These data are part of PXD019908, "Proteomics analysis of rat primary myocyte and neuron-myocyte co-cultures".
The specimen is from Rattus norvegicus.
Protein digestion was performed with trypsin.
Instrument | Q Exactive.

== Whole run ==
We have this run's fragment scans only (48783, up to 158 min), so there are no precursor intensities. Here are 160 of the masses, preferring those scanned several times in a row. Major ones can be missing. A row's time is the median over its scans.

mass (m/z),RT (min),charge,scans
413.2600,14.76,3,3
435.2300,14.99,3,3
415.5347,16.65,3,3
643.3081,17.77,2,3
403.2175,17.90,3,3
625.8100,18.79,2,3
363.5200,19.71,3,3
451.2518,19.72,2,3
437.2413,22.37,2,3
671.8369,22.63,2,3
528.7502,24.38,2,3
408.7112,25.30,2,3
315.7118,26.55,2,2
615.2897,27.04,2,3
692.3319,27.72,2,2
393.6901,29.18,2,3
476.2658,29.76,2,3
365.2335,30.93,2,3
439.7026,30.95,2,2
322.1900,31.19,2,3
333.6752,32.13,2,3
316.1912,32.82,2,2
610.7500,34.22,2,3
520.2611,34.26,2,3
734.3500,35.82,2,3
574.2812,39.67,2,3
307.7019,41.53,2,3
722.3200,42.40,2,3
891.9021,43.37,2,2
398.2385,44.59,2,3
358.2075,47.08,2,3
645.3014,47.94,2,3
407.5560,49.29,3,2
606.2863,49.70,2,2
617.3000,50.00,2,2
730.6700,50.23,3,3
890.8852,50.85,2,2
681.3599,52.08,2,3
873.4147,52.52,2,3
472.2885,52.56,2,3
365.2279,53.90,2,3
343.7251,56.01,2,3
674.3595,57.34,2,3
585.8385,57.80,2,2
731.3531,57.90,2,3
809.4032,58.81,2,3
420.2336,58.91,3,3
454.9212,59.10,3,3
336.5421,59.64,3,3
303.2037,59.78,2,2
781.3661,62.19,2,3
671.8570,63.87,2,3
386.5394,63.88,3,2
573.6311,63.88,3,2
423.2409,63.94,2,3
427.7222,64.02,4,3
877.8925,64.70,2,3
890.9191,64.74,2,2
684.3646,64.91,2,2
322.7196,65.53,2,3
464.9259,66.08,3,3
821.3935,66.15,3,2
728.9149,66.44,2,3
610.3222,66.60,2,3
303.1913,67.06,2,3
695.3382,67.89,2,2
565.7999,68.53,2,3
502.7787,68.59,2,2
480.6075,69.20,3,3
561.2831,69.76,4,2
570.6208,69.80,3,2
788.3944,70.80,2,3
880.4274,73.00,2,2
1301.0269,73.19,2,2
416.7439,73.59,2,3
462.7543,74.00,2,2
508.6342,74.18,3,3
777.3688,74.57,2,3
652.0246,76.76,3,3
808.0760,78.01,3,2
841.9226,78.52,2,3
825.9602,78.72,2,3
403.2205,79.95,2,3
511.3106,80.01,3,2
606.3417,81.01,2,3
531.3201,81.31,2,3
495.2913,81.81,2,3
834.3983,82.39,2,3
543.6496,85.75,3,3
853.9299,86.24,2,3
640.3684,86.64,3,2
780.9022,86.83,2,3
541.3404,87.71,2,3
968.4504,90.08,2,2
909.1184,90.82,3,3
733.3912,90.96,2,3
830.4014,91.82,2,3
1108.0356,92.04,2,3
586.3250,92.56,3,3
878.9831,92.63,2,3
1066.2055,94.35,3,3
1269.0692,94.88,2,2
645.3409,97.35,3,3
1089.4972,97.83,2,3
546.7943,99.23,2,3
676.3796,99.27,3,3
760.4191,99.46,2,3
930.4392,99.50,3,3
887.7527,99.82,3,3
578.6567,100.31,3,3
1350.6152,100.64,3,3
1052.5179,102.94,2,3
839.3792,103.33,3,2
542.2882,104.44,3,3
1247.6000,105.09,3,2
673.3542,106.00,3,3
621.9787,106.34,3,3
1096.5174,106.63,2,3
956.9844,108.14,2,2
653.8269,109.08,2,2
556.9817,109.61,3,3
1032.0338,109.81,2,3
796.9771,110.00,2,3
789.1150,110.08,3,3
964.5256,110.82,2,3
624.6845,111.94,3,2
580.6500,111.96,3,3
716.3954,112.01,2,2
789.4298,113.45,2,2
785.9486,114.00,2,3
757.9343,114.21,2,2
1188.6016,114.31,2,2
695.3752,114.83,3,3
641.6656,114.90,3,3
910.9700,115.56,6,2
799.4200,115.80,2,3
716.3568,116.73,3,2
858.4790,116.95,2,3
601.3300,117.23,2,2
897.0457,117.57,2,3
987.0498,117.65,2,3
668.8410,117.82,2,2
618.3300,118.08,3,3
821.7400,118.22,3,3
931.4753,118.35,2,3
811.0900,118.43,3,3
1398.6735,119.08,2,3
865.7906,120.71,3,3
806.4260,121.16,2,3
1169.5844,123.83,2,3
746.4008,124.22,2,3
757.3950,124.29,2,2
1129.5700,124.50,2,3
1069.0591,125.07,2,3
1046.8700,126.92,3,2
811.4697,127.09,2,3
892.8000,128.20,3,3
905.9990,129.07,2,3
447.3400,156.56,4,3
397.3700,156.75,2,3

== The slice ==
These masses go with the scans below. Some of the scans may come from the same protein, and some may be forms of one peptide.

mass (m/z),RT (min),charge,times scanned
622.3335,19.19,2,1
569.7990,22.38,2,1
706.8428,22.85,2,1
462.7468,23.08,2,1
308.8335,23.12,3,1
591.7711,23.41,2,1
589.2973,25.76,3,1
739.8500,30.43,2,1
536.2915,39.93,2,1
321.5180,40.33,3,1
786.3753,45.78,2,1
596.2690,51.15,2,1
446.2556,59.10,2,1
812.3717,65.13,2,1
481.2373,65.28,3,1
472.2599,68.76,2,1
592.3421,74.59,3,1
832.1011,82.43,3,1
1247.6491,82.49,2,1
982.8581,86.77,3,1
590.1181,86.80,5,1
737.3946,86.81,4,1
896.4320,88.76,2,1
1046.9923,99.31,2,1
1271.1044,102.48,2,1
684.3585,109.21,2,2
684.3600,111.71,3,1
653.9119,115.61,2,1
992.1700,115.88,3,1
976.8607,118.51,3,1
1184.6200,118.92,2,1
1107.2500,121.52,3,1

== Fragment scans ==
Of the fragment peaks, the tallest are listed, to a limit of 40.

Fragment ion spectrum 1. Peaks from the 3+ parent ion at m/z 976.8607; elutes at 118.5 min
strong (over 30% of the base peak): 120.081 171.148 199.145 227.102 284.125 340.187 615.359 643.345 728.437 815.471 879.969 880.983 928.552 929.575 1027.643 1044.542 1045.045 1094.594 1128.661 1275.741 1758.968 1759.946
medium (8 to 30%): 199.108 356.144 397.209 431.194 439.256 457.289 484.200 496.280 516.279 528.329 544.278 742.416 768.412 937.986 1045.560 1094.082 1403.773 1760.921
Assignments:
m/z 457.289: y4
m/z 528.329: y5
m/z 615.359: y6
m/z 728.437: y7
m/z 815.471: y8
m/z 928.552: y9
m/z 1027.643: y10
m/z 1128.661: y11
m/z 1275.741: y12
m/z 1403.773: y13
m/z 1758.968: y16
m/z 879.969: y16^2
m/z 1044.542: y19^2
m/z 1094.082: y20^2
m/z 199.145: b2
m/z 742.416: b7
m/z 171.148: a2
m/z 199.108: int PE-CO
m/z 227.102: int PE
m/z 284.125: int GPE
m/z 340.187: int PEL
m/z 356.144: int PEE
m/z 397.209: int GPEL
m/z 431.194: int FGPE
m/z 439.256: int PELV
m/z 484.200: int PEEQ
m/z 120.081: F immonium
m/z 1045.045: y19^2+i
Leading candidate: VVFGPELVTLDPEEQFTVLSLSAGRPK
Estimated confidence: firm, 99%
Could also be: none
Source protein: Major vault protein (Mvp, Q62667)

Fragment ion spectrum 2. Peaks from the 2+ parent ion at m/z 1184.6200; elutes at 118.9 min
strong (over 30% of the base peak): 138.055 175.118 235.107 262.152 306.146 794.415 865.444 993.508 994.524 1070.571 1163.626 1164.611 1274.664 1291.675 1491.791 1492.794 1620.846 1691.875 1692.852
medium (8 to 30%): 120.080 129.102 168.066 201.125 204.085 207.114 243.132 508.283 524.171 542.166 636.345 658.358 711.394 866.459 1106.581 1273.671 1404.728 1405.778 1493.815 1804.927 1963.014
Assignments:
m/z 175.118: y1
m/z 262.152: y2
m/z 508.283: y4
m/z 636.345: y5
m/z 794.415: y7
m/z 865.444: y8
m/z 993.508: y10
m/z 1106.581: y11
m/z 1163.626: y12
m/z 1291.675: y13
m/z 1491.791: y15
m/z 1620.846: y16
m/z 1691.875: y17
m/z 1804.927: y18
m/z 1963.014: y20
m/z 235.107: b2
m/z 306.146: b3
m/z 1273.671: y13-H2O
m/z 1274.664: y13-NH3
m/z 658.358: b7-H2O
m/z 207.114: a2
m/z 201.125: int SI
m/z 120.080: F immonium
m/z 1492.794: y15+i
Leading candidate: SFAVGTLAESIQGLGAASAQFVSR isolated at M+1
Estimated confidence: firm, 99%
Could also be: none
Source protein: Importin 4 (Predicted), isoform CRA_b (Ipo4, A6KH24)

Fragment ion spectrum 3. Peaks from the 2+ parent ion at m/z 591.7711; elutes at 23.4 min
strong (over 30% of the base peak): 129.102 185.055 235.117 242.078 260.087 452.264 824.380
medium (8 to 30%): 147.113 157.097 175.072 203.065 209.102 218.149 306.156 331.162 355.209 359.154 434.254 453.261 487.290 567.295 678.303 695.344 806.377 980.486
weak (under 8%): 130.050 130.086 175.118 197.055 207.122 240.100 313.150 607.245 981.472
Assignments:
m/z 147.113: y1
m/z 218.149: y2
m/z 355.209: y3
m/z 452.264: y4
m/z 567.295: y5
m/z 695.344: y6
m/z 824.380: y7
m/z 980.486: y9
m/z 203.065: b2
m/z 260.087: b3
m/z 359.154: b4
m/z 129.102: y1-H2O
m/z 130.086: y1-NH3
m/z 806.377: y7-H2O
m/z 185.055: b2-H2O
m/z 242.078: b3-H2O
m/z 175.072: a2
m/z 331.162: a4
m/z 157.097: int GV
m/z 207.122: int PH-CO
m/z 209.102: int HA
m/z 235.117: int PH
m/z 306.156: int PHA
Leading candidate: DSGVEQDPHAK
Estimated confidence: firm, 99%
Could also be: none
Source protein: protein disulfide-isomerase (Txndc5, A0ABK0M279)

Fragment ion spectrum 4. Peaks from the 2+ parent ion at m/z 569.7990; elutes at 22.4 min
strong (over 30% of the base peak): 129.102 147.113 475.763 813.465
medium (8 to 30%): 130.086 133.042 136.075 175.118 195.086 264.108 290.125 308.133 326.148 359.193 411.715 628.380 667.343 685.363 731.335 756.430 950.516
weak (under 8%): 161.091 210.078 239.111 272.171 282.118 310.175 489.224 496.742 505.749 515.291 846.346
Assignments:
m/z 147.113: y1
m/z 359.193: y3
m/z 515.291: y4
m/z 628.380: y5
m/z 756.430: y6
m/z 813.465: y7
m/z 950.516: y8
m/z 475.763: y8^2
m/z 326.148: b3
m/z 496.742: b9^2
m/z 129.102: y1-H2O
m/z 130.086: y1-NH3
m/z 308.133: b3-H2O
m/z 161.091: a2
m/z 195.086: int HG
Leading candidate: STHGQLRPDK
Estimated confidence: firm, 99%
Could also be: none
Source protein: Deubiquitinating protein VCPIP1 (Vcpip1, Q8CF97)

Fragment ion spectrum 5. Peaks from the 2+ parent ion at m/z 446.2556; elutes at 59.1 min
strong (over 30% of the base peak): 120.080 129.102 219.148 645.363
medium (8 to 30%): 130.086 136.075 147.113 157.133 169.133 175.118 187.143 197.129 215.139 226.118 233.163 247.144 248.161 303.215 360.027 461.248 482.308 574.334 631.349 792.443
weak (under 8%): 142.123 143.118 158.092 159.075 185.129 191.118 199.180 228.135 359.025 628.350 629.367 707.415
Assignments:
m/z 175.118: y1
m/z 461.248: y4
m/z 574.334: y5
m/z 645.363: y6
m/z 792.443: y7
m/z 247.144: b2
m/z 158.092: y1-NH3
m/z 628.350: y6-NH3
m/z 219.148: a2
m/z 157.133: int AL-CO
m/z 185.129: int AL
m/z 120.080: F immonium
Leading candidate: VFALANTR
Estimated confidence: firm, 99%
Could also be: none
Source protein: Leiomodin-1 (Lmod1, A0A0G2K0D3)

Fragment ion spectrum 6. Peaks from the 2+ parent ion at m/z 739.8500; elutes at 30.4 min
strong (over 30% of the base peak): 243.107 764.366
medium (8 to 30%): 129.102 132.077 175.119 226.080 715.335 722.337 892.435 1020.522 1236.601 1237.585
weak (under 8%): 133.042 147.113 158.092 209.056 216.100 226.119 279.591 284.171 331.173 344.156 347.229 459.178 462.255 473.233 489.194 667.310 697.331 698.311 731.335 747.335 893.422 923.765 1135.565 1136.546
Assignments:
m/z 175.119: y1
m/z 667.310: y6
m/z 764.366: y7
m/z 892.435: y8
m/z 1020.522: y9
m/z 1135.565: y10
m/z 1236.601: y11
m/z 243.107: b2
m/z 344.156: b3
m/z 459.178: b4
m/z 715.335: b6
m/z 158.092: y1-NH3
m/z 747.335: y7-NH3
m/z 226.080: b2-NH3
m/z 697.331: b6-H2O
m/z 698.311: b6-NH3
m/z 731.335: precursor-NH3^2
m/z 226.119: int QP
m/z 473.233: int QTDK
Leading candidate: NQTDKQPSGSFNR
Estimated confidence: firm, 99%
Could also be: none
Source protein: Leiomodin-1 (Lmod1, A0A0G2K0D3)

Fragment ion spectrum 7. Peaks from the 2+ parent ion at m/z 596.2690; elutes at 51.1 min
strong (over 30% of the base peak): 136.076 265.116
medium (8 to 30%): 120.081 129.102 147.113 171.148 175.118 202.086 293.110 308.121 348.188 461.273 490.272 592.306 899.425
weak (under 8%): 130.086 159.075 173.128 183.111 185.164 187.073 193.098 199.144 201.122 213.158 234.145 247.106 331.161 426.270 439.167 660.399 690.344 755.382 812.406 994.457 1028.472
Assignments:
m/z 147.113: y1
m/z 234.145: y2
m/z 348.188: y3
m/z 461.273: y4
m/z 592.306: y5
m/z 755.382: y6
m/z 812.406: y7
m/z 899.425: y8
m/z 1028.472: y9
m/z 293.110: b2
m/z 129.102: y1-H2O
m/z 130.086: y1-NH3
m/z 331.161: y3-NH3
m/z 265.116: a2
m/z 308.121: int SGY
m/z 439.167: int SGYM
m/z 136.076: Y immonium
Leading candidate: YESGYMLNSK
Estimated confidence: firm, 99%
Could also be: none
Source protein: Caveolae-associated protein 2 (Cavin2, Q66H98)

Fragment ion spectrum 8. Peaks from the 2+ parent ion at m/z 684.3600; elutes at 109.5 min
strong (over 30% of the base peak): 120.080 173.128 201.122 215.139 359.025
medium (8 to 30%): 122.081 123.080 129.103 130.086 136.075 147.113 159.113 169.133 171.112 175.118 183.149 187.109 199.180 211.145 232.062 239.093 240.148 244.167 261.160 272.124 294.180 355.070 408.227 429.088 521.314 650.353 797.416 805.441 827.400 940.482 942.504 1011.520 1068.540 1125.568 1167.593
Assignments:
m/z 147.113: y1
m/z 294.180: y2
m/z 408.227: y3
m/z 521.314: y4
m/z 650.353: y5
m/z 797.416: y6
m/z 1011.520: y8
m/z 1068.540: y9
m/z 1167.593: y10
m/z 201.122: b2
m/z 129.103: y1-H2O
m/z 130.086: y1-NH3
m/z 942.504: b9-H2O
m/z 173.128: a2
m/z 272.124: int VGD
m/z 120.080: F immonium
Leading candidate: SLVGDVFELNFK
Estimated confidence: firm, 99%
Could also be: none
Source protein: Dolichyl-diphosphooligosaccharide--protein glycosyltransferase subunit 2 (Rpn2, P25235)

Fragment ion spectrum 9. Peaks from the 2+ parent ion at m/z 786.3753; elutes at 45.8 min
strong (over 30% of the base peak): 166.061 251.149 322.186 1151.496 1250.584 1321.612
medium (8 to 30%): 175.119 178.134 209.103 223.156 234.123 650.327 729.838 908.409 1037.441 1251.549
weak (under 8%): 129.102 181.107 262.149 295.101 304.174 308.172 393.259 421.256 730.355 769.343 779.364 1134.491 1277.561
Assignments:
m/z 175.119: y1
m/z 650.327: y5
m/z 779.364: y6
m/z 908.409: y7
m/z 1037.441: y8
m/z 1151.496: y9
m/z 1250.584: y10
m/z 1321.612: y11
m/z 729.838: y12^2
m/z 251.149: b2
m/z 322.186: b3
m/z 421.256: b4
m/z 1134.491: y9-NH3
m/z 304.174: b3-H2O
m/z 223.156: a2
m/z 393.259: a4
m/z 181.107: int HA-CO
m/z 209.103: int HA
m/z 308.172: int HAV
Leading candidate: LHAVNEEEC(cam)TTLR
Estimated confidence: firm, 99%
Could also be: none
Source protein: Enoyl-CoA delta isomerase 2 (Eci2, Q5XIC0)

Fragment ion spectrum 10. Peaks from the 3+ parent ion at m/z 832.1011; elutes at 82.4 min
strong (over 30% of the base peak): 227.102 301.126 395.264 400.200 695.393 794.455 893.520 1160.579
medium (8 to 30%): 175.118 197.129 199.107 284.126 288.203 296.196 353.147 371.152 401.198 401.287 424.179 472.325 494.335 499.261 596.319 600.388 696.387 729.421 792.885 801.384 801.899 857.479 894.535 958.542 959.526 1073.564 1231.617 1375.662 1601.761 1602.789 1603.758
Assignments:
m/z 175.118: y1
m/z 288.203: y2
m/z 401.287: y3
m/z 472.325: y4
m/z 600.388: y5
m/z 729.421: y6
m/z 857.479: y7
m/z 958.542: y8
m/z 1073.564: y9
m/z 1160.579: y10
m/z 1231.617: y11
m/z 1375.662: y13
m/z 1601.761: y15
m/z 801.384: y15^2
m/z 301.126: b2
m/z 400.200: b3
m/z 596.319: b5
m/z 695.393: b6
m/z 794.455: b7
m/z 893.520: b8
m/z 792.885: y15-NH3^2
m/z 197.129: int VP
m/z 199.107: int PE-CO
m/z 227.102: int PE
m/z 296.196: int VPV
m/z 371.152: int PEGS
m/z 395.264: int VPVV
m/z 494.335: int PVVVV
Leading candidate: YHVPVVVVPEGSASDTQEQAILR
Estimated confidence: firm, 99%
Could also be: none
Source protein: Dolichyl-diphosphooligosaccharide--protein glycosyltransferase subunit 2 (Rpn2, P25235)

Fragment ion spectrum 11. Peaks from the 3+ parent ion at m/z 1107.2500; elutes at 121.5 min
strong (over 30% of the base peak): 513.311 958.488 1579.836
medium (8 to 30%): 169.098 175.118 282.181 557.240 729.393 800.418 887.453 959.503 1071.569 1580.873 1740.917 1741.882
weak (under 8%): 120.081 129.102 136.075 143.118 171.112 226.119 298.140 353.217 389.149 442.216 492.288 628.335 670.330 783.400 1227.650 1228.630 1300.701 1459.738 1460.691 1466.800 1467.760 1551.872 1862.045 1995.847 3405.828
Assignments:
m/z 175.118: y1
m/z 513.311: y4
m/z 628.335: y5
m/z 729.393: y6
m/z 800.418: y7
m/z 887.453: y8
m/z 958.488: y9
m/z 1071.569: y10
m/z 1459.738: y13
m/z 1740.917: y16
m/z 1227.650: b11
m/z 1579.836: b15
m/z 783.400: y7-NH3
m/z 169.098: int PA
m/z 226.119: int PQ
m/z 282.181: int ALP
m/z 353.217: int PAAL
m/z 389.149: int LC(cam)D
m/z 557.240: int PALC(cam)D
Leading candidate: ATEQLQTALRDPAALPALC(cam)DLLASATDPQIR
Estimated confidence: good, 90%
Could also be: none
Source protein: Importin 4 (Predicted), isoform CRA_b (Ipo4, A6KH24)

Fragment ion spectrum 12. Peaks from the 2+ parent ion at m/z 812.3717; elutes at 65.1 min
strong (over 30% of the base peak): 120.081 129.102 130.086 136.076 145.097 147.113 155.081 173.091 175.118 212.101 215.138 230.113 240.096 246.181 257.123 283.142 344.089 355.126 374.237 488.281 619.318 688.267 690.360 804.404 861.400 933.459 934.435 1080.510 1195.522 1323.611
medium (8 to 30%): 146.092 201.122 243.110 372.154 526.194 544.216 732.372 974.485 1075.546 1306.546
Assignments:
m/z 147.113: y1
m/z 246.181: y2
m/z 374.237: y3
m/z 488.281: y4
m/z 619.318: y5
m/z 690.360: y6
m/z 804.404: y7
m/z 933.459: y8
m/z 1080.510: y9
m/z 1195.522: y10
m/z 1323.611: y11
m/z 173.091: b2
m/z 129.102: y1-H2O
m/z 130.086: y1-NH3
m/z 155.081: b2-H2O
m/z 283.142: b3-H2O
m/z 145.097: a2
m/z 212.101: int TQ-H2O
m/z 230.113: int TQ
m/z 243.110: int NQ
m/z 257.123: int QQ
m/z 120.081: F immonium
Leading candidate: ATQQDFENAMNQVK
Estimated confidence: firm, 99%
Could also be: none
Source protein: Enoyl-CoA delta isomerase 2 (Eci2, Q5XIC0)

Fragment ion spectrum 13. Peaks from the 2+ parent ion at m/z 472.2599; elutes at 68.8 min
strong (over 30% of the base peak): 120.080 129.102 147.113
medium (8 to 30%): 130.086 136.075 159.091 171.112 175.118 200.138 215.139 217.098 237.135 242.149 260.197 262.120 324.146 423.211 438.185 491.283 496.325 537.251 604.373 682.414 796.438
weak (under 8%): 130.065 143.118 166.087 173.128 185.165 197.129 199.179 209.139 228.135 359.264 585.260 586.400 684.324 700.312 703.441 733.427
Assignments:
m/z 147.113: y1
m/z 260.197: y2
m/z 359.264: y3
m/z 496.325: y4
m/z 682.414: y5
m/z 796.438: y6
m/z 262.120: b2
m/z 585.260: b4
m/z 684.324: b5
m/z 129.102: y1-H2O
m/z 130.086: y1-NH3
m/z 209.139: int HV-CO
m/z 237.135: int HV
m/z 324.146: int WH
m/z 423.211: int WHV
m/z 438.185: int NWH
m/z 120.080: F immonium
m/z 159.091: W immonium
Leading candidate: FNWHVIK
Estimated confidence: firm, 99%
Could also be: none
Source protein: Glutathione reductase (Gsr, A0A8I6A0A3)

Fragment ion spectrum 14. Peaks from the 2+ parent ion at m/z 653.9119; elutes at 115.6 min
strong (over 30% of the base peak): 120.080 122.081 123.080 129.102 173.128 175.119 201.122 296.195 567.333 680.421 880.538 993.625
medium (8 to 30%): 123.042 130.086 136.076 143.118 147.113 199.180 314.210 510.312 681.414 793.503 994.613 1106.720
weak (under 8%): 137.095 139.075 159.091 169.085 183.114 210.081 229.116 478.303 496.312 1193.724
Assignments:
m/z 175.119: y1
m/z 510.312: y4
m/z 567.333: y5
m/z 680.421: y6
m/z 793.503: y7
m/z 880.538: y8
m/z 993.625: y9
m/z 1106.720: y10
m/z 1193.724: y11
m/z 201.122: b2
m/z 314.210: b3
m/z 183.114: b2-H2O
m/z 296.195: b3-H2O
m/z 496.312: b5-H2O
m/z 173.128: a2
Leading candidate: LSILSLLGHVVR
Estimated confidence: firm, 99%
Could also be: none
Source protein: Hamartin (Tsc1, Q9Z136)

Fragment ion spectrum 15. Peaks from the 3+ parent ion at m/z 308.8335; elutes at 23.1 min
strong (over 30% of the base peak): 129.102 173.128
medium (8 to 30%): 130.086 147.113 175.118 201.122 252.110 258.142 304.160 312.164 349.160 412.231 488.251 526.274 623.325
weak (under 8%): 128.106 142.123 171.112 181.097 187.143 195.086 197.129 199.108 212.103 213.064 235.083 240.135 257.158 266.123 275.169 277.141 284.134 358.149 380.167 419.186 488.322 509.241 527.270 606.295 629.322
Assignments:
m/z 147.113: y1
m/z 275.169: y2
m/z 412.231: y3
m/z 526.274: y4
m/z 623.325: y5
m/z 312.164: y5^2
m/z 201.122: b2
m/z 129.102: y1-H2O
m/z 130.086: y1-NH3
m/z 257.158: y2-H2O
m/z 258.142: y2-NH3
m/z 509.241: y4-NH3
m/z 606.295: y5-NH3
m/z 173.128: a2
m/z 171.112: int TP-CO
m/z 181.097: int TP-H2O
m/z 199.108: int TP
m/z 212.103: int PN
m/z 252.110: int NH
m/z 266.123: int HQ
m/z 349.160: int PNH
m/z 380.167: int NHQ
Leading candidate: SLTPNHQK
Estimated confidence: firm, 99%
Could also be: none
Source protein: Caveolae-associated protein 2 (Cavin2, Q66H98)

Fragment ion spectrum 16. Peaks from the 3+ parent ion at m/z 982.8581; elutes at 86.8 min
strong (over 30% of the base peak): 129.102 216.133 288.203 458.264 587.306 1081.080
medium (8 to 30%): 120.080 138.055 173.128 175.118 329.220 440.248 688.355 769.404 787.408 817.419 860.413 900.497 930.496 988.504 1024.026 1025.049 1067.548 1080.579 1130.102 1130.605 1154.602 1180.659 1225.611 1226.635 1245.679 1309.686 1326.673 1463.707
Assignments:
m/z 175.118: y1
m/z 288.203: y2
m/z 817.419: y7
m/z 930.496: y8
m/z 1067.548: y9
m/z 1154.602: y10
m/z 1225.611: y11
m/z 1326.673: y12
m/z 1463.707: y13
m/z 988.504: y18^2
m/z 1024.026: y19^2
m/z 1080.579: y20^2
m/z 1130.102: y21^2
m/z 1180.659: y22^2
m/z 1309.686: y24^2
m/z 329.220: b3
m/z 458.264: b4
m/z 587.306: b5
m/z 688.355: b6
m/z 787.408: b7
m/z 900.497: b8
m/z 440.248: b4-H2O
m/z 769.404: b7-H2O
m/z 173.128: a2
m/z 216.133: int SK
m/z 1081.080: y20^2+i
m/z 1130.605: y21^2+i
Leading candidate: LSKEETVLATVQALHTASHLSQQADLR
Estimated confidence: firm, 99%
Could also be: none
Source protein: Dolichyl-diphosphooligosaccharide--protein glycosyltransferase subunit 2 (Rpn2, P25235)

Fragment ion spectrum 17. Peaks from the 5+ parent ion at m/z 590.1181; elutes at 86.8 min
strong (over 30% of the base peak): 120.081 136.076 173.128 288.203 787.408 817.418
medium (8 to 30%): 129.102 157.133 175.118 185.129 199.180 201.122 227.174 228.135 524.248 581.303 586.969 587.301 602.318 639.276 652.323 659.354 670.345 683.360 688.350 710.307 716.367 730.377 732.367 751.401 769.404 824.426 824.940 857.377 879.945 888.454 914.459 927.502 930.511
The same neutral mass as scan 16, at another charge and at about the same time. The peaks in common include scan 16's b5, b6, b7, y1, y2, y7 and y8.
Assignments:
m/z 175.118: y1
m/z 288.203: y2
m/z 602.318: y5
m/z 730.377: y6
m/z 817.418: y7
m/z 930.511: y8
m/z 732.367: y13^2
m/z 824.426: y15^2
m/z 888.454: y16^2
m/z 659.354: y18^3
m/z 201.122: b2
m/z 587.301: b5
m/z 688.350: b6
m/z 787.408: b7
m/z 879.945: y16-NH3^2
m/z 670.345: b6-H2O
m/z 769.404: b7-H2O
m/z 173.128: a2
m/z 157.133: int LA-CO
m/z 185.129: int LA
m/z 228.135: int VQ
Leading candidate: LSKEETVLATVQALHTASHLSQQADLR
Estimated confidence: firm, 99%
Could also be: none
Source protein: Dolichyl-diphosphooligosaccharide--protein glycosyltransferase subunit 2 (Rpn2, P25235)
Probable second peptide in the scan: APVPTGEVYFADSFDR, charge 3, m/z 590.95; its peaks: b7 652.323, y6 710.307, y7 857.377, b9 914.459

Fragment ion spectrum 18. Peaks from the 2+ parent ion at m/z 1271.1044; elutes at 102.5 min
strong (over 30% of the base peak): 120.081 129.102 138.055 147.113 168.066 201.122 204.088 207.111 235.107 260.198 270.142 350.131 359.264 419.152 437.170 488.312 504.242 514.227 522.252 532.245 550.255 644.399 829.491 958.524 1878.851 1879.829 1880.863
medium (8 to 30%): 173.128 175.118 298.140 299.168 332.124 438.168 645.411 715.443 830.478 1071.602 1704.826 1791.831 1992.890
Assignments:
m/z 147.113: y1
m/z 260.198: y2
m/z 359.264: y3
m/z 488.312: y4
m/z 644.399: y6
m/z 715.443: y7
m/z 829.491: y8
m/z 958.524: y9
m/z 1071.602: y10
m/z 1704.826: y15
m/z 1791.831: y16
m/z 1878.851: y17
m/z 235.107: b2
m/z 350.131: b3
m/z 437.170: b4
m/z 550.255: b5
m/z 129.102: y1-H2O
m/z 332.124: b3-H2O
m/z 419.152: b4-H2O
m/z 532.245: b5-H2O
m/z 1879.829: b17-H2O
m/z 207.111: a2
m/z 173.128: int SL-CO
m/z 201.122: int SL
m/z 120.081: F immonium
Leading candidate: SFDSLISSNC(cam)TEELENAGVEVLK
Estimated confidence: firm, 99%
Could also be: none
Source protein: Glutathione reductase (Gsr, A0A8I6A0A3)

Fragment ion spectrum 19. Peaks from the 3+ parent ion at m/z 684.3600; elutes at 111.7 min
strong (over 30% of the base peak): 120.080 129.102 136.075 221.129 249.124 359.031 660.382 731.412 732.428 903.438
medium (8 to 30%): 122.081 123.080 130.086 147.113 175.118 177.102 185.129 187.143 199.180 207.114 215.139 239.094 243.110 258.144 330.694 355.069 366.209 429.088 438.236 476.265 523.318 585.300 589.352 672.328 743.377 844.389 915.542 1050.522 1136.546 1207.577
Assignments:
m/z 147.113: y1
m/z 438.236: y3
m/z 585.300: y4
m/z 672.328: y5
m/z 743.377: y6
m/z 1136.546: y9
m/z 1207.577: y10
m/z 476.265: b5
m/z 589.352: b6
m/z 660.382: b7
m/z 330.694: b7^2
m/z 731.412: b8
m/z 366.209: b8^2
m/z 915.542: b10
m/z 129.102: y1-H2O
m/z 130.086: y1-NH3
m/z 258.144: y2-NH3
m/z 185.129: int IA
m/z 120.080: F immonium
m/z 136.075: Y immonium
Leading candidate: HAPGLIAALAYETASFYQK
Estimated confidence: good, 90%
Could also be: none
Source protein: BRO1 domain-containing protein BROX (Brox, Q4V8K5)

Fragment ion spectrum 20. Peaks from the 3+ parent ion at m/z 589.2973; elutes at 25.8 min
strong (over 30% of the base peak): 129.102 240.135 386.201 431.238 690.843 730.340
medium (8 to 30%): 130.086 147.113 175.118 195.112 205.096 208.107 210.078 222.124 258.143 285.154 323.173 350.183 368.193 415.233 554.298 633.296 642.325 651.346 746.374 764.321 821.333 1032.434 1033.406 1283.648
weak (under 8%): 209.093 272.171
Assignments:
m/z 175.118: y1
m/z 431.238: y4
m/z 633.296: y6
m/z 730.340: y7
m/z 1283.648: y13
m/z 642.325: y13^2
m/z 690.843: y14^2
m/z 258.143: b2
m/z 386.201: b3
m/z 746.374: y15-NH3^2
m/z 240.135: b2-H2O
m/z 368.193: b3-H2O
m/z 195.112: int PP
Leading candidate: EKQPPSGPSKPSDGQAR
Estimated confidence: good, 90%
Could also be: none
Source protein: Leiomodin-1 (Lmod1, A0A0G2K0D3)

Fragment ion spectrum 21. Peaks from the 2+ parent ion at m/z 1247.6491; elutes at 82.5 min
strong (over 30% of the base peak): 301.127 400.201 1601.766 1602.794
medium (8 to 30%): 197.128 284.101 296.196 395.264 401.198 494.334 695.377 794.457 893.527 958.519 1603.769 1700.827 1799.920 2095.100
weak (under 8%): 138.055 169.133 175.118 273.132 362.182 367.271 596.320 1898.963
The same neutral mass as scan 10, in a different charge state and at about the same time. The peaks in common include that scan's b2, b3, b5, b6, b7, b8, y1 and y15.
Assignments:
m/z 175.118: y1
m/z 958.519: y8
m/z 1601.766: y15
m/z 1700.827: y16
m/z 1799.920: y17
m/z 1898.963: y18
m/z 2095.100: y20
m/z 301.127: b2
m/z 400.201: b3
m/z 596.320: b5
m/z 695.377: b6
m/z 794.457: b7
m/z 893.527: b8
m/z 273.132: a2
m/z 169.133: int VP-CO
m/z 197.128: int VP
m/z 296.196: int VPV
m/z 395.264: int VPVV
m/z 494.334: int PVVVV
Leading candidate: YHVPVVVVPEGSASDTQEQAILR
Estimated confidence: good, 90%
Could also be: none
Source protein: Dolichyl-diphosphooligosaccharide--protein glycosyltransferase subunit 2 (Rpn2, P25235)

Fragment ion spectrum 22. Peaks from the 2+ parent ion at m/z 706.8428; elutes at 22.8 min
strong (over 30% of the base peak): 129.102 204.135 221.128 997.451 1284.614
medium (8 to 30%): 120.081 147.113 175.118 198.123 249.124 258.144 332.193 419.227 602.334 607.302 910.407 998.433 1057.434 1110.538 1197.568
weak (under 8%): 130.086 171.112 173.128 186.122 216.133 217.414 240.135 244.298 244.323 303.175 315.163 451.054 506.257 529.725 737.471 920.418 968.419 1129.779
Assignments:
m/z 147.113: y1
m/z 204.135: y2
m/z 332.193: y3
m/z 419.227: y4
m/z 506.257: y5
m/z 607.302: y6
m/z 910.407: y9
m/z 997.451: y10
m/z 1110.538: y11
m/z 1197.568: y12
m/z 1284.614: y13
m/z 216.133: b2
m/z 129.102: y1-H2O
m/z 130.086: y1-NH3
m/z 186.122: y2-H2O
m/z 315.163: y3-NH3
m/z 198.123: b2-H2O
Leading candidate: KSSLSSSETSSQGK
Estimated confidence: firm, 99%
Could also be: none
Source protein: a variant or close relative of Enoyl-CoA delta isomerase 2 (Eci2, Q5XIC0)

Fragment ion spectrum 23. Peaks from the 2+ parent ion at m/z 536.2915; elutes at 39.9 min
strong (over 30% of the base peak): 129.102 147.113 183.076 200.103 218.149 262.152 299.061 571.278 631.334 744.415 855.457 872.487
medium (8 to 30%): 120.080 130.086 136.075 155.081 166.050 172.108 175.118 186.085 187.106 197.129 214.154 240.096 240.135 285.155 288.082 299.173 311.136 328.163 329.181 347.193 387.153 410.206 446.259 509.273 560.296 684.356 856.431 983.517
Assignments:
m/z 147.113: y1
m/z 218.149: y2
m/z 347.193: y3
m/z 446.259: y4
m/z 560.296: y5
m/z 631.334: y6
m/z 744.415: y7
m/z 872.487: y8
m/z 200.103: b2
m/z 328.163: b3
m/z 129.102: y1-H2O
m/z 130.086: y1-NH3
m/z 329.181: y3-H2O
m/z 855.457: y8-NH3
m/z 983.517: y9-NH3
m/z 183.076: b2-NH3
m/z 311.136: b3-NH3
m/z 172.108: a2
m/z 186.085: int AN
m/z 285.155: int ANV
m/z 299.173: int LAN
Leading candidate: AQQLANVEAK
Estimated confidence: firm, 99%
Could also be: none
Source protein: Major vault protein (Mvp, Q62667)

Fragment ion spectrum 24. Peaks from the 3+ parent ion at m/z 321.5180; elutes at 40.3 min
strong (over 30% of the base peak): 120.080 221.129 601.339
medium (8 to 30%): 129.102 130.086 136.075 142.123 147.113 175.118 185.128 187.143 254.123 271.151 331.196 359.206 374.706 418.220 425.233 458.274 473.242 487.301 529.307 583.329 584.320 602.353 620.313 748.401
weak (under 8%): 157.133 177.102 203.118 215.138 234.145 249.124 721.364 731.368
Assignments:
m/z 147.113: y1
m/z 234.145: y2
m/z 331.196: y3
m/z 487.301: y4
m/z 601.339: y5
m/z 748.401: y6
m/z 374.706: y6^2
m/z 425.233: y7^2
m/z 215.138: b2
m/z 129.102: y1-H2O
m/z 130.086: y1-NH3
m/z 583.329: y5-H2O
m/z 584.320: y5-NH3
m/z 187.143: a2
m/z 221.129: int TF-CO
m/z 249.124: int TF
m/z 271.151: int NR
m/z 418.220: int FNR
m/z 120.080: F immonium
Leading candidate: ITFNRPSK
Estimated confidence: firm, 99%
Could also be: none
Source protein: Enoyl-CoA delta isomerase 2 (Eci2, Q5XIC0)

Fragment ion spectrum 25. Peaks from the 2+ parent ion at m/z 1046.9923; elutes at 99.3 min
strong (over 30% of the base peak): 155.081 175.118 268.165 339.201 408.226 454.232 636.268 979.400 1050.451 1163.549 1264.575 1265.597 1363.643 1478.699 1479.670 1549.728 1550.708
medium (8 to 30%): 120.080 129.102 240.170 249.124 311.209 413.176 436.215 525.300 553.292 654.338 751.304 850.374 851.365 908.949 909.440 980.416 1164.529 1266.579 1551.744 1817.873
Assignments:
m/z 175.118: y1
m/z 636.268: y5
m/z 751.304: y6
m/z 850.374: y7
m/z 979.400: y8
m/z 1050.451: y9
m/z 1163.549: y10
m/z 1264.575: y11
m/z 1363.643: y12
m/z 1478.699: y13
m/z 1549.728: y14
m/z 908.949: y17^2
m/z 413.176: b4-H2O
m/z 249.124: a2
m/z 155.081: int PG
m/z 268.165: int PGL
m/z 339.201: int PGLA
m/z 454.232: int PGLAD
m/z 120.080: F immonium
Leading candidate: EFPGLADVTIAEVDC(cam)TAER
Estimated confidence: firm, 99%
Could also be: none
Source protein: protein disulfide-isomerase (Txndc5, A0ABK0M279)

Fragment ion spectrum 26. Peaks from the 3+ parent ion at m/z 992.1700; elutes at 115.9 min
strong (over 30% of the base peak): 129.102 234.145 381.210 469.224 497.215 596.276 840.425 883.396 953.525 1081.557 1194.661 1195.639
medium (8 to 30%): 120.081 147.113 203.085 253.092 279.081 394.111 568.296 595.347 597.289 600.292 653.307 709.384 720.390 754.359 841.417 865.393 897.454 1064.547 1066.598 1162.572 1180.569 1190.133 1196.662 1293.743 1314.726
Assignments:
m/z 147.113: y1
m/z 234.145: y2
m/z 381.210: y3
m/z 595.347: y5
m/z 709.384: y6
m/z 840.425: y7
m/z 953.525: y8
m/z 1081.557: y9
m/z 1194.661: y10
m/z 1293.743: y11
m/z 497.215: b4
m/z 596.276: b5
m/z 653.307: b6
m/z 754.359: b7
m/z 883.396: b8
m/z 1180.569: b11
m/z 129.102: y1-H2O
m/z 1064.547: y9-NH3
m/z 865.393: b8-H2O
m/z 1162.572: b11-H2O
m/z 469.224: a4
m/z 568.296: a5
m/z 253.092: int DH
m/z 120.081: F immonium
Leading candidate: LMDHVGTEPSIKEDQVIQLMNTIFSK isolated at M+1
Estimated confidence: good, 95%
Could also be: none
Source protein: Dolichyl-diphosphooligosaccharide--protein glycosyltransferase subunit 2 (Rpn2, P25235)

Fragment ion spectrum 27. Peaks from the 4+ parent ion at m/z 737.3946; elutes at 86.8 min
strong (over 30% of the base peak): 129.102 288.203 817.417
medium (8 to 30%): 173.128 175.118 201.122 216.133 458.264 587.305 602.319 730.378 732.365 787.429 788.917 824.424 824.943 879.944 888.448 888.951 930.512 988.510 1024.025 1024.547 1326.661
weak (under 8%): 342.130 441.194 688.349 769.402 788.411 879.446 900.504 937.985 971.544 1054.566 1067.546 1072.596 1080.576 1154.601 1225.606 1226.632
Same neutral mass as scan 16, in a different charge state and at about the same time. Recurring here: scan 16's y8, y9, y10, y11, y12, y18^2, y19^2 and y20^2.
Assignments:
m/z 175.118: y1
m/z 288.203: y2
m/z 602.319: y5
m/z 730.378: y6
m/z 817.417: y7
m/z 930.512: y8
m/z 1067.546: y9
m/z 1154.601: y10
m/z 1225.606: y11
m/z 1326.661: y12
m/z 732.365: y13^2
m/z 788.917: y14^2
m/z 824.424: y15^2
m/z 888.448: y16^2
m/z 937.985: y17^2
m/z 988.510: y18^2
m/z 1024.025: y19^2
m/z 1080.576: y20^2
m/z 201.122: b2
m/z 458.264: b4
m/z 587.305: b5
m/z 688.349: b6
m/z 787.429: b7
m/z 900.504: b8
m/z 971.544: b9
m/z 1072.596: b10
m/z 879.446: y16-H2O^2
m/z 879.944: y16-NH3^2
m/z 769.402: b7-H2O
m/z 1054.566: b10-H2O
m/z 173.128: a2
m/z 216.133: int SK
m/z 888.951: y16^2+i
Leading candidate: LSKEETVLATVQALHTASHLSQQADLR
Estimated confidence: firm, 99%
Could also be: none
Source protein: Dolichyl-diphosphooligosaccharide--protein glycosyltransferase subunit 2 (Rpn2, P25235)

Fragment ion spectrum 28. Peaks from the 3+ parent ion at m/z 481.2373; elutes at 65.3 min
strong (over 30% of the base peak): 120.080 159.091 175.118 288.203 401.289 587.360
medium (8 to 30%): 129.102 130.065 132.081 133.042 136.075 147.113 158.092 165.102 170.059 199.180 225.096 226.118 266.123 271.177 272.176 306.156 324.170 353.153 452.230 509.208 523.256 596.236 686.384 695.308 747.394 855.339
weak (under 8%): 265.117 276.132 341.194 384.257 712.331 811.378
Assignments:
m/z 175.118: y1
m/z 288.203: y2
m/z 401.289: y3
m/z 587.360: y4
m/z 747.394: y5
m/z 324.170: b3
m/z 452.230: b4
m/z 523.256: b5
m/z 695.308: b7
m/z 855.339: b8
m/z 158.092: y1-NH3
m/z 271.177: y2-NH3
m/z 384.257: y3-NH3
m/z 306.156: b3-H2O
m/z 225.096: int SH
m/z 266.123: int HQ
m/z 353.153: int SHQ
m/z 133.042: C(cam) immonium
m/z 159.091: W immonium
Leading candidate: VSHQAGDC(cam)WLIR
Estimated confidence: firm, 99%
Could also be: none
Source protein: Major vault protein (Mvp, Q62667)

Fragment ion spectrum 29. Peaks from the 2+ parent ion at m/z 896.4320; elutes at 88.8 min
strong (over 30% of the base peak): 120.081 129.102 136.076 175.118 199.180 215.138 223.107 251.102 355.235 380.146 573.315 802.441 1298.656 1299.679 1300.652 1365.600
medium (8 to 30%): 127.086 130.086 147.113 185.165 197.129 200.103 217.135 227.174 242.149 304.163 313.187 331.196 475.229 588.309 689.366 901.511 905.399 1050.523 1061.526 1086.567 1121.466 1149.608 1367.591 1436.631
Assignments: -
Leading candidate: not identified

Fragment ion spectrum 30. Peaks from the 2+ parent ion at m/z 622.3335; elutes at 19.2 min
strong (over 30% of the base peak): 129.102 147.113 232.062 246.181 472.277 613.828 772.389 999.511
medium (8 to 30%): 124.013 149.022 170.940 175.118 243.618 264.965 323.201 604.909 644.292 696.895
Assignments:
m/z 147.113: y1
m/z 246.181: y2
m/z 472.277: y4
m/z 644.292: b5
m/z 772.389: b6
m/z 129.102: y1-H2O
m/z 613.828: precursor-NH3^2
Leading candidate: EDRDKKPEVK
Estimated confidence: good, 90%
Could also be: none
Source protein: Leiomodin-1 (Lmod1, A0A0G2K0D3)

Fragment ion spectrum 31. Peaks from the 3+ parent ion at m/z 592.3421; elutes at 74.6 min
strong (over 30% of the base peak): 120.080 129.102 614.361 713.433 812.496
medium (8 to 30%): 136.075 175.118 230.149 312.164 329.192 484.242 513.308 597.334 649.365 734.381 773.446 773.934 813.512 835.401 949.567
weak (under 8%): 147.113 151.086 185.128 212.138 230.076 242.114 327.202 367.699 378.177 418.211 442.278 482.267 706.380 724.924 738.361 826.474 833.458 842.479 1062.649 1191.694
Assignments:
m/z 175.118: y1
m/z 329.192: y3
m/z 442.278: y4
m/z 513.308: y5
m/z 614.361: y6
m/z 713.433: y7
m/z 812.496: y8
m/z 949.567: y9
m/z 1062.649: y10
m/z 1191.694: y11
m/z 724.924: y14^2
m/z 773.446: y15^2
m/z 230.149: b2
m/z 327.202: b3
m/z 826.474: b8
m/z 482.267: b9^2
m/z 312.164: y3-NH3
m/z 597.334: y6-NH3
m/z 212.138: b2-H2O
m/z 185.128: int AL
m/z 242.114: int PSG
m/z 484.242: int PSGLE
Leading candidate: KTPSGLELHVVTALPGR
Estimated confidence: firm, 99%
Could also be: none
Source protein: Glutathione reductase (Gsr, A0A8I6A0A3)

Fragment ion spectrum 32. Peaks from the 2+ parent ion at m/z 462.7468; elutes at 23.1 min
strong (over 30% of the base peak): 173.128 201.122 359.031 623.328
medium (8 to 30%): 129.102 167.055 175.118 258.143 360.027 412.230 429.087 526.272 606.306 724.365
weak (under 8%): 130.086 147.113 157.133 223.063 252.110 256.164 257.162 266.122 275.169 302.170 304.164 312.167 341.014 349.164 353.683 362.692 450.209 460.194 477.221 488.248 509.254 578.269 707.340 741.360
The same neutral mass as scan 15, at another charge and at about the same time. Shared peaks include scan 15's b2, y1, y2, y3, y4, y5 and y5^2.
Assignments:
m/z 147.113: y1
m/z 275.169: y2
m/z 412.230: y3
m/z 526.272: y4
m/z 623.328: y5
m/z 312.167: y5^2
m/z 724.365: y6
m/z 362.692: y6^2
m/z 201.122: b2
m/z 302.170: b3
m/z 129.102: y1-H2O
m/z 130.086: y1-NH3
m/z 257.162: y2-H2O
m/z 258.143: y2-NH3
m/z 509.254: y4-NH3
m/z 606.306: y5-NH3
m/z 707.340: y6-NH3
m/z 353.683: y6-H2O^2
m/z 173.128: a2
m/z 252.110: int NH
m/z 266.122: int HQ
m/z 349.164: int PNH
m/z 450.209: int TPNH
m/z 477.221: int PNHQ
Leading candidate: SLTPNHQK
Estimated confidence: firm, 99%
Could also be: none
Source protein: Caveolae-associated protein 2 (Cavin2, Q66H98)

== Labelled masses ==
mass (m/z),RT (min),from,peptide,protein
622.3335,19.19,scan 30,EDRDKKPEVK,Lmod1
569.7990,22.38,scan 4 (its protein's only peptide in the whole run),STHGQLRPDK,Vcpip1 (rests on one peptide)
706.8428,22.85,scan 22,KSSLSSSETSSQGK,a variant or close relative of Eci2
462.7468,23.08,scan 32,SLTPNHQK,Cavin2
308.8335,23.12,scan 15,SLTPNHQK,Cavin2
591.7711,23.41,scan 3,DSGVEQDPHAK,Txndc5
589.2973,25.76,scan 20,EKQPPSGPSKPSDGQAR,Lmod1
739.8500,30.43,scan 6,NQTDKQPSGSFNR,Lmod1
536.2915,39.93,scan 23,AQQLANVEAK,Mvp
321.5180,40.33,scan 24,ITFNRPSK,Eci2
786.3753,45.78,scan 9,LHAVNEEEC(cam)TTLR,Eci2
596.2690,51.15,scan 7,YESGYMLNSK,Cavin2
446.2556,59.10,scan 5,VFALANTR,Lmod1
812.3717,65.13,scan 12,ATQQDFENAMNQVK,Eci2
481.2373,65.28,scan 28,VSHQAGDC(cam)WLIR,Mvp
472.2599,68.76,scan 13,FNWHVIK,Gsr
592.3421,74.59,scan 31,KTPSGLELHVVTALPGR,Gsr
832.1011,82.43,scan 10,YHVPVVVVPEGSASDTQEQAILR,Rpn2
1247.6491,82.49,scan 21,YHVPVVVVPEGSASDTQEQAILR,Rpn2
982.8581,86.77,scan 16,LSKEETVLATVQALHTASHLSQQADLR,Rpn2
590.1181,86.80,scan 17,LSKEETVLATVQALHTASHLSQQADLR,Rpn2
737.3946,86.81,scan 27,LSKEETVLATVQALHTASHLSQQADLR,Rpn2
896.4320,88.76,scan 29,unlabelled,-
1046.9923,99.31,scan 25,EFPGLADVTIAEVDC(cam)TAER,Txndc5
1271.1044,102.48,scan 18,SFDSLISSNC(cam)TEELENAGVEVLK,Gsr
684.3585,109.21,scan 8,SLVGDVFELNFK,Rpn2
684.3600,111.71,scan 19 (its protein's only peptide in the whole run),HAPGLIAALAYETASFYQK,Brox (rests on one peptide)
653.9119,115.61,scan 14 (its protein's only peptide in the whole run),LSILSLLGHVVR,Tsc1 (rests on one peptide)
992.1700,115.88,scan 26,LMDHVGTEPSIKEDQVIQLMNTIFSK isolated at M+1,Rpn2
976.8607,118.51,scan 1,VVFGPELVTLDPEEQFTVLSLSAGRPK,Mvp
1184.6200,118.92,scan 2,SFAVGTLAESIQGLGAASAQFVSR isolated at M+1,Ipo4
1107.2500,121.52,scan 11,ATEQLQTALRDPAALPALC(cam)DLLASATDPQIR,Ipo4

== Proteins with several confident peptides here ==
- Scans 1, 23 and 28: 3 peptides of Major vault protein (Mvp, Q62667). These scans cover residues 349-360, 480-506 and 784-793 of its 861 residues.
- Scans 2 and 11: 2 peptides of Importin 4 (Predicted), isoform CRA_b (Ipo4, A6KH24). These scans cover residues 24-54 and 876-899 of its 1081 residues.
- Scans 3 and 25: 2 peptides of protein disulfide-isomerase (Txndc5, A0ABK0M279). These scans cover residues 54-64 and 367-385 of its 432 residues.
- Scans 5, 6, 20 and 30: 4 peptides of Leiomodin-1 (Lmod1, A0A0G2K0D3). These scans cover residues 53-65, 243-252, 287-303 and 358-365 of its 595 residues.
- Scans 7, 15 and 32: 2 peptides of Caveolae-associated protein 2 (Cavin2, Q66H98). These scans cover residues 273-280 and 387-396 of its 417 residues.
- Scans 8, 10, 16, 17, 21, 26 and 27: 4 peptides of Dolichyl-diphosphooligosaccharide--protein glycosyltransferase subunit 2 (Rpn2, P25235). These scans cover residues 152-178, 218-243, 267-289 and 326-337 of its 631 residues.
- Scans 9, 12, 22 and 24: 4 peptides of Enoyl-CoA delta isomerase 2 (Eci2, Q5XIC0) or of its close relatives.
- Scans 13, 18 and 31: 3 peptides of Glutathione reductase (Gsr, A0A8I6A0A3). These scans cover residues 118-124, 249-271 and 280-296 of its 502 residues.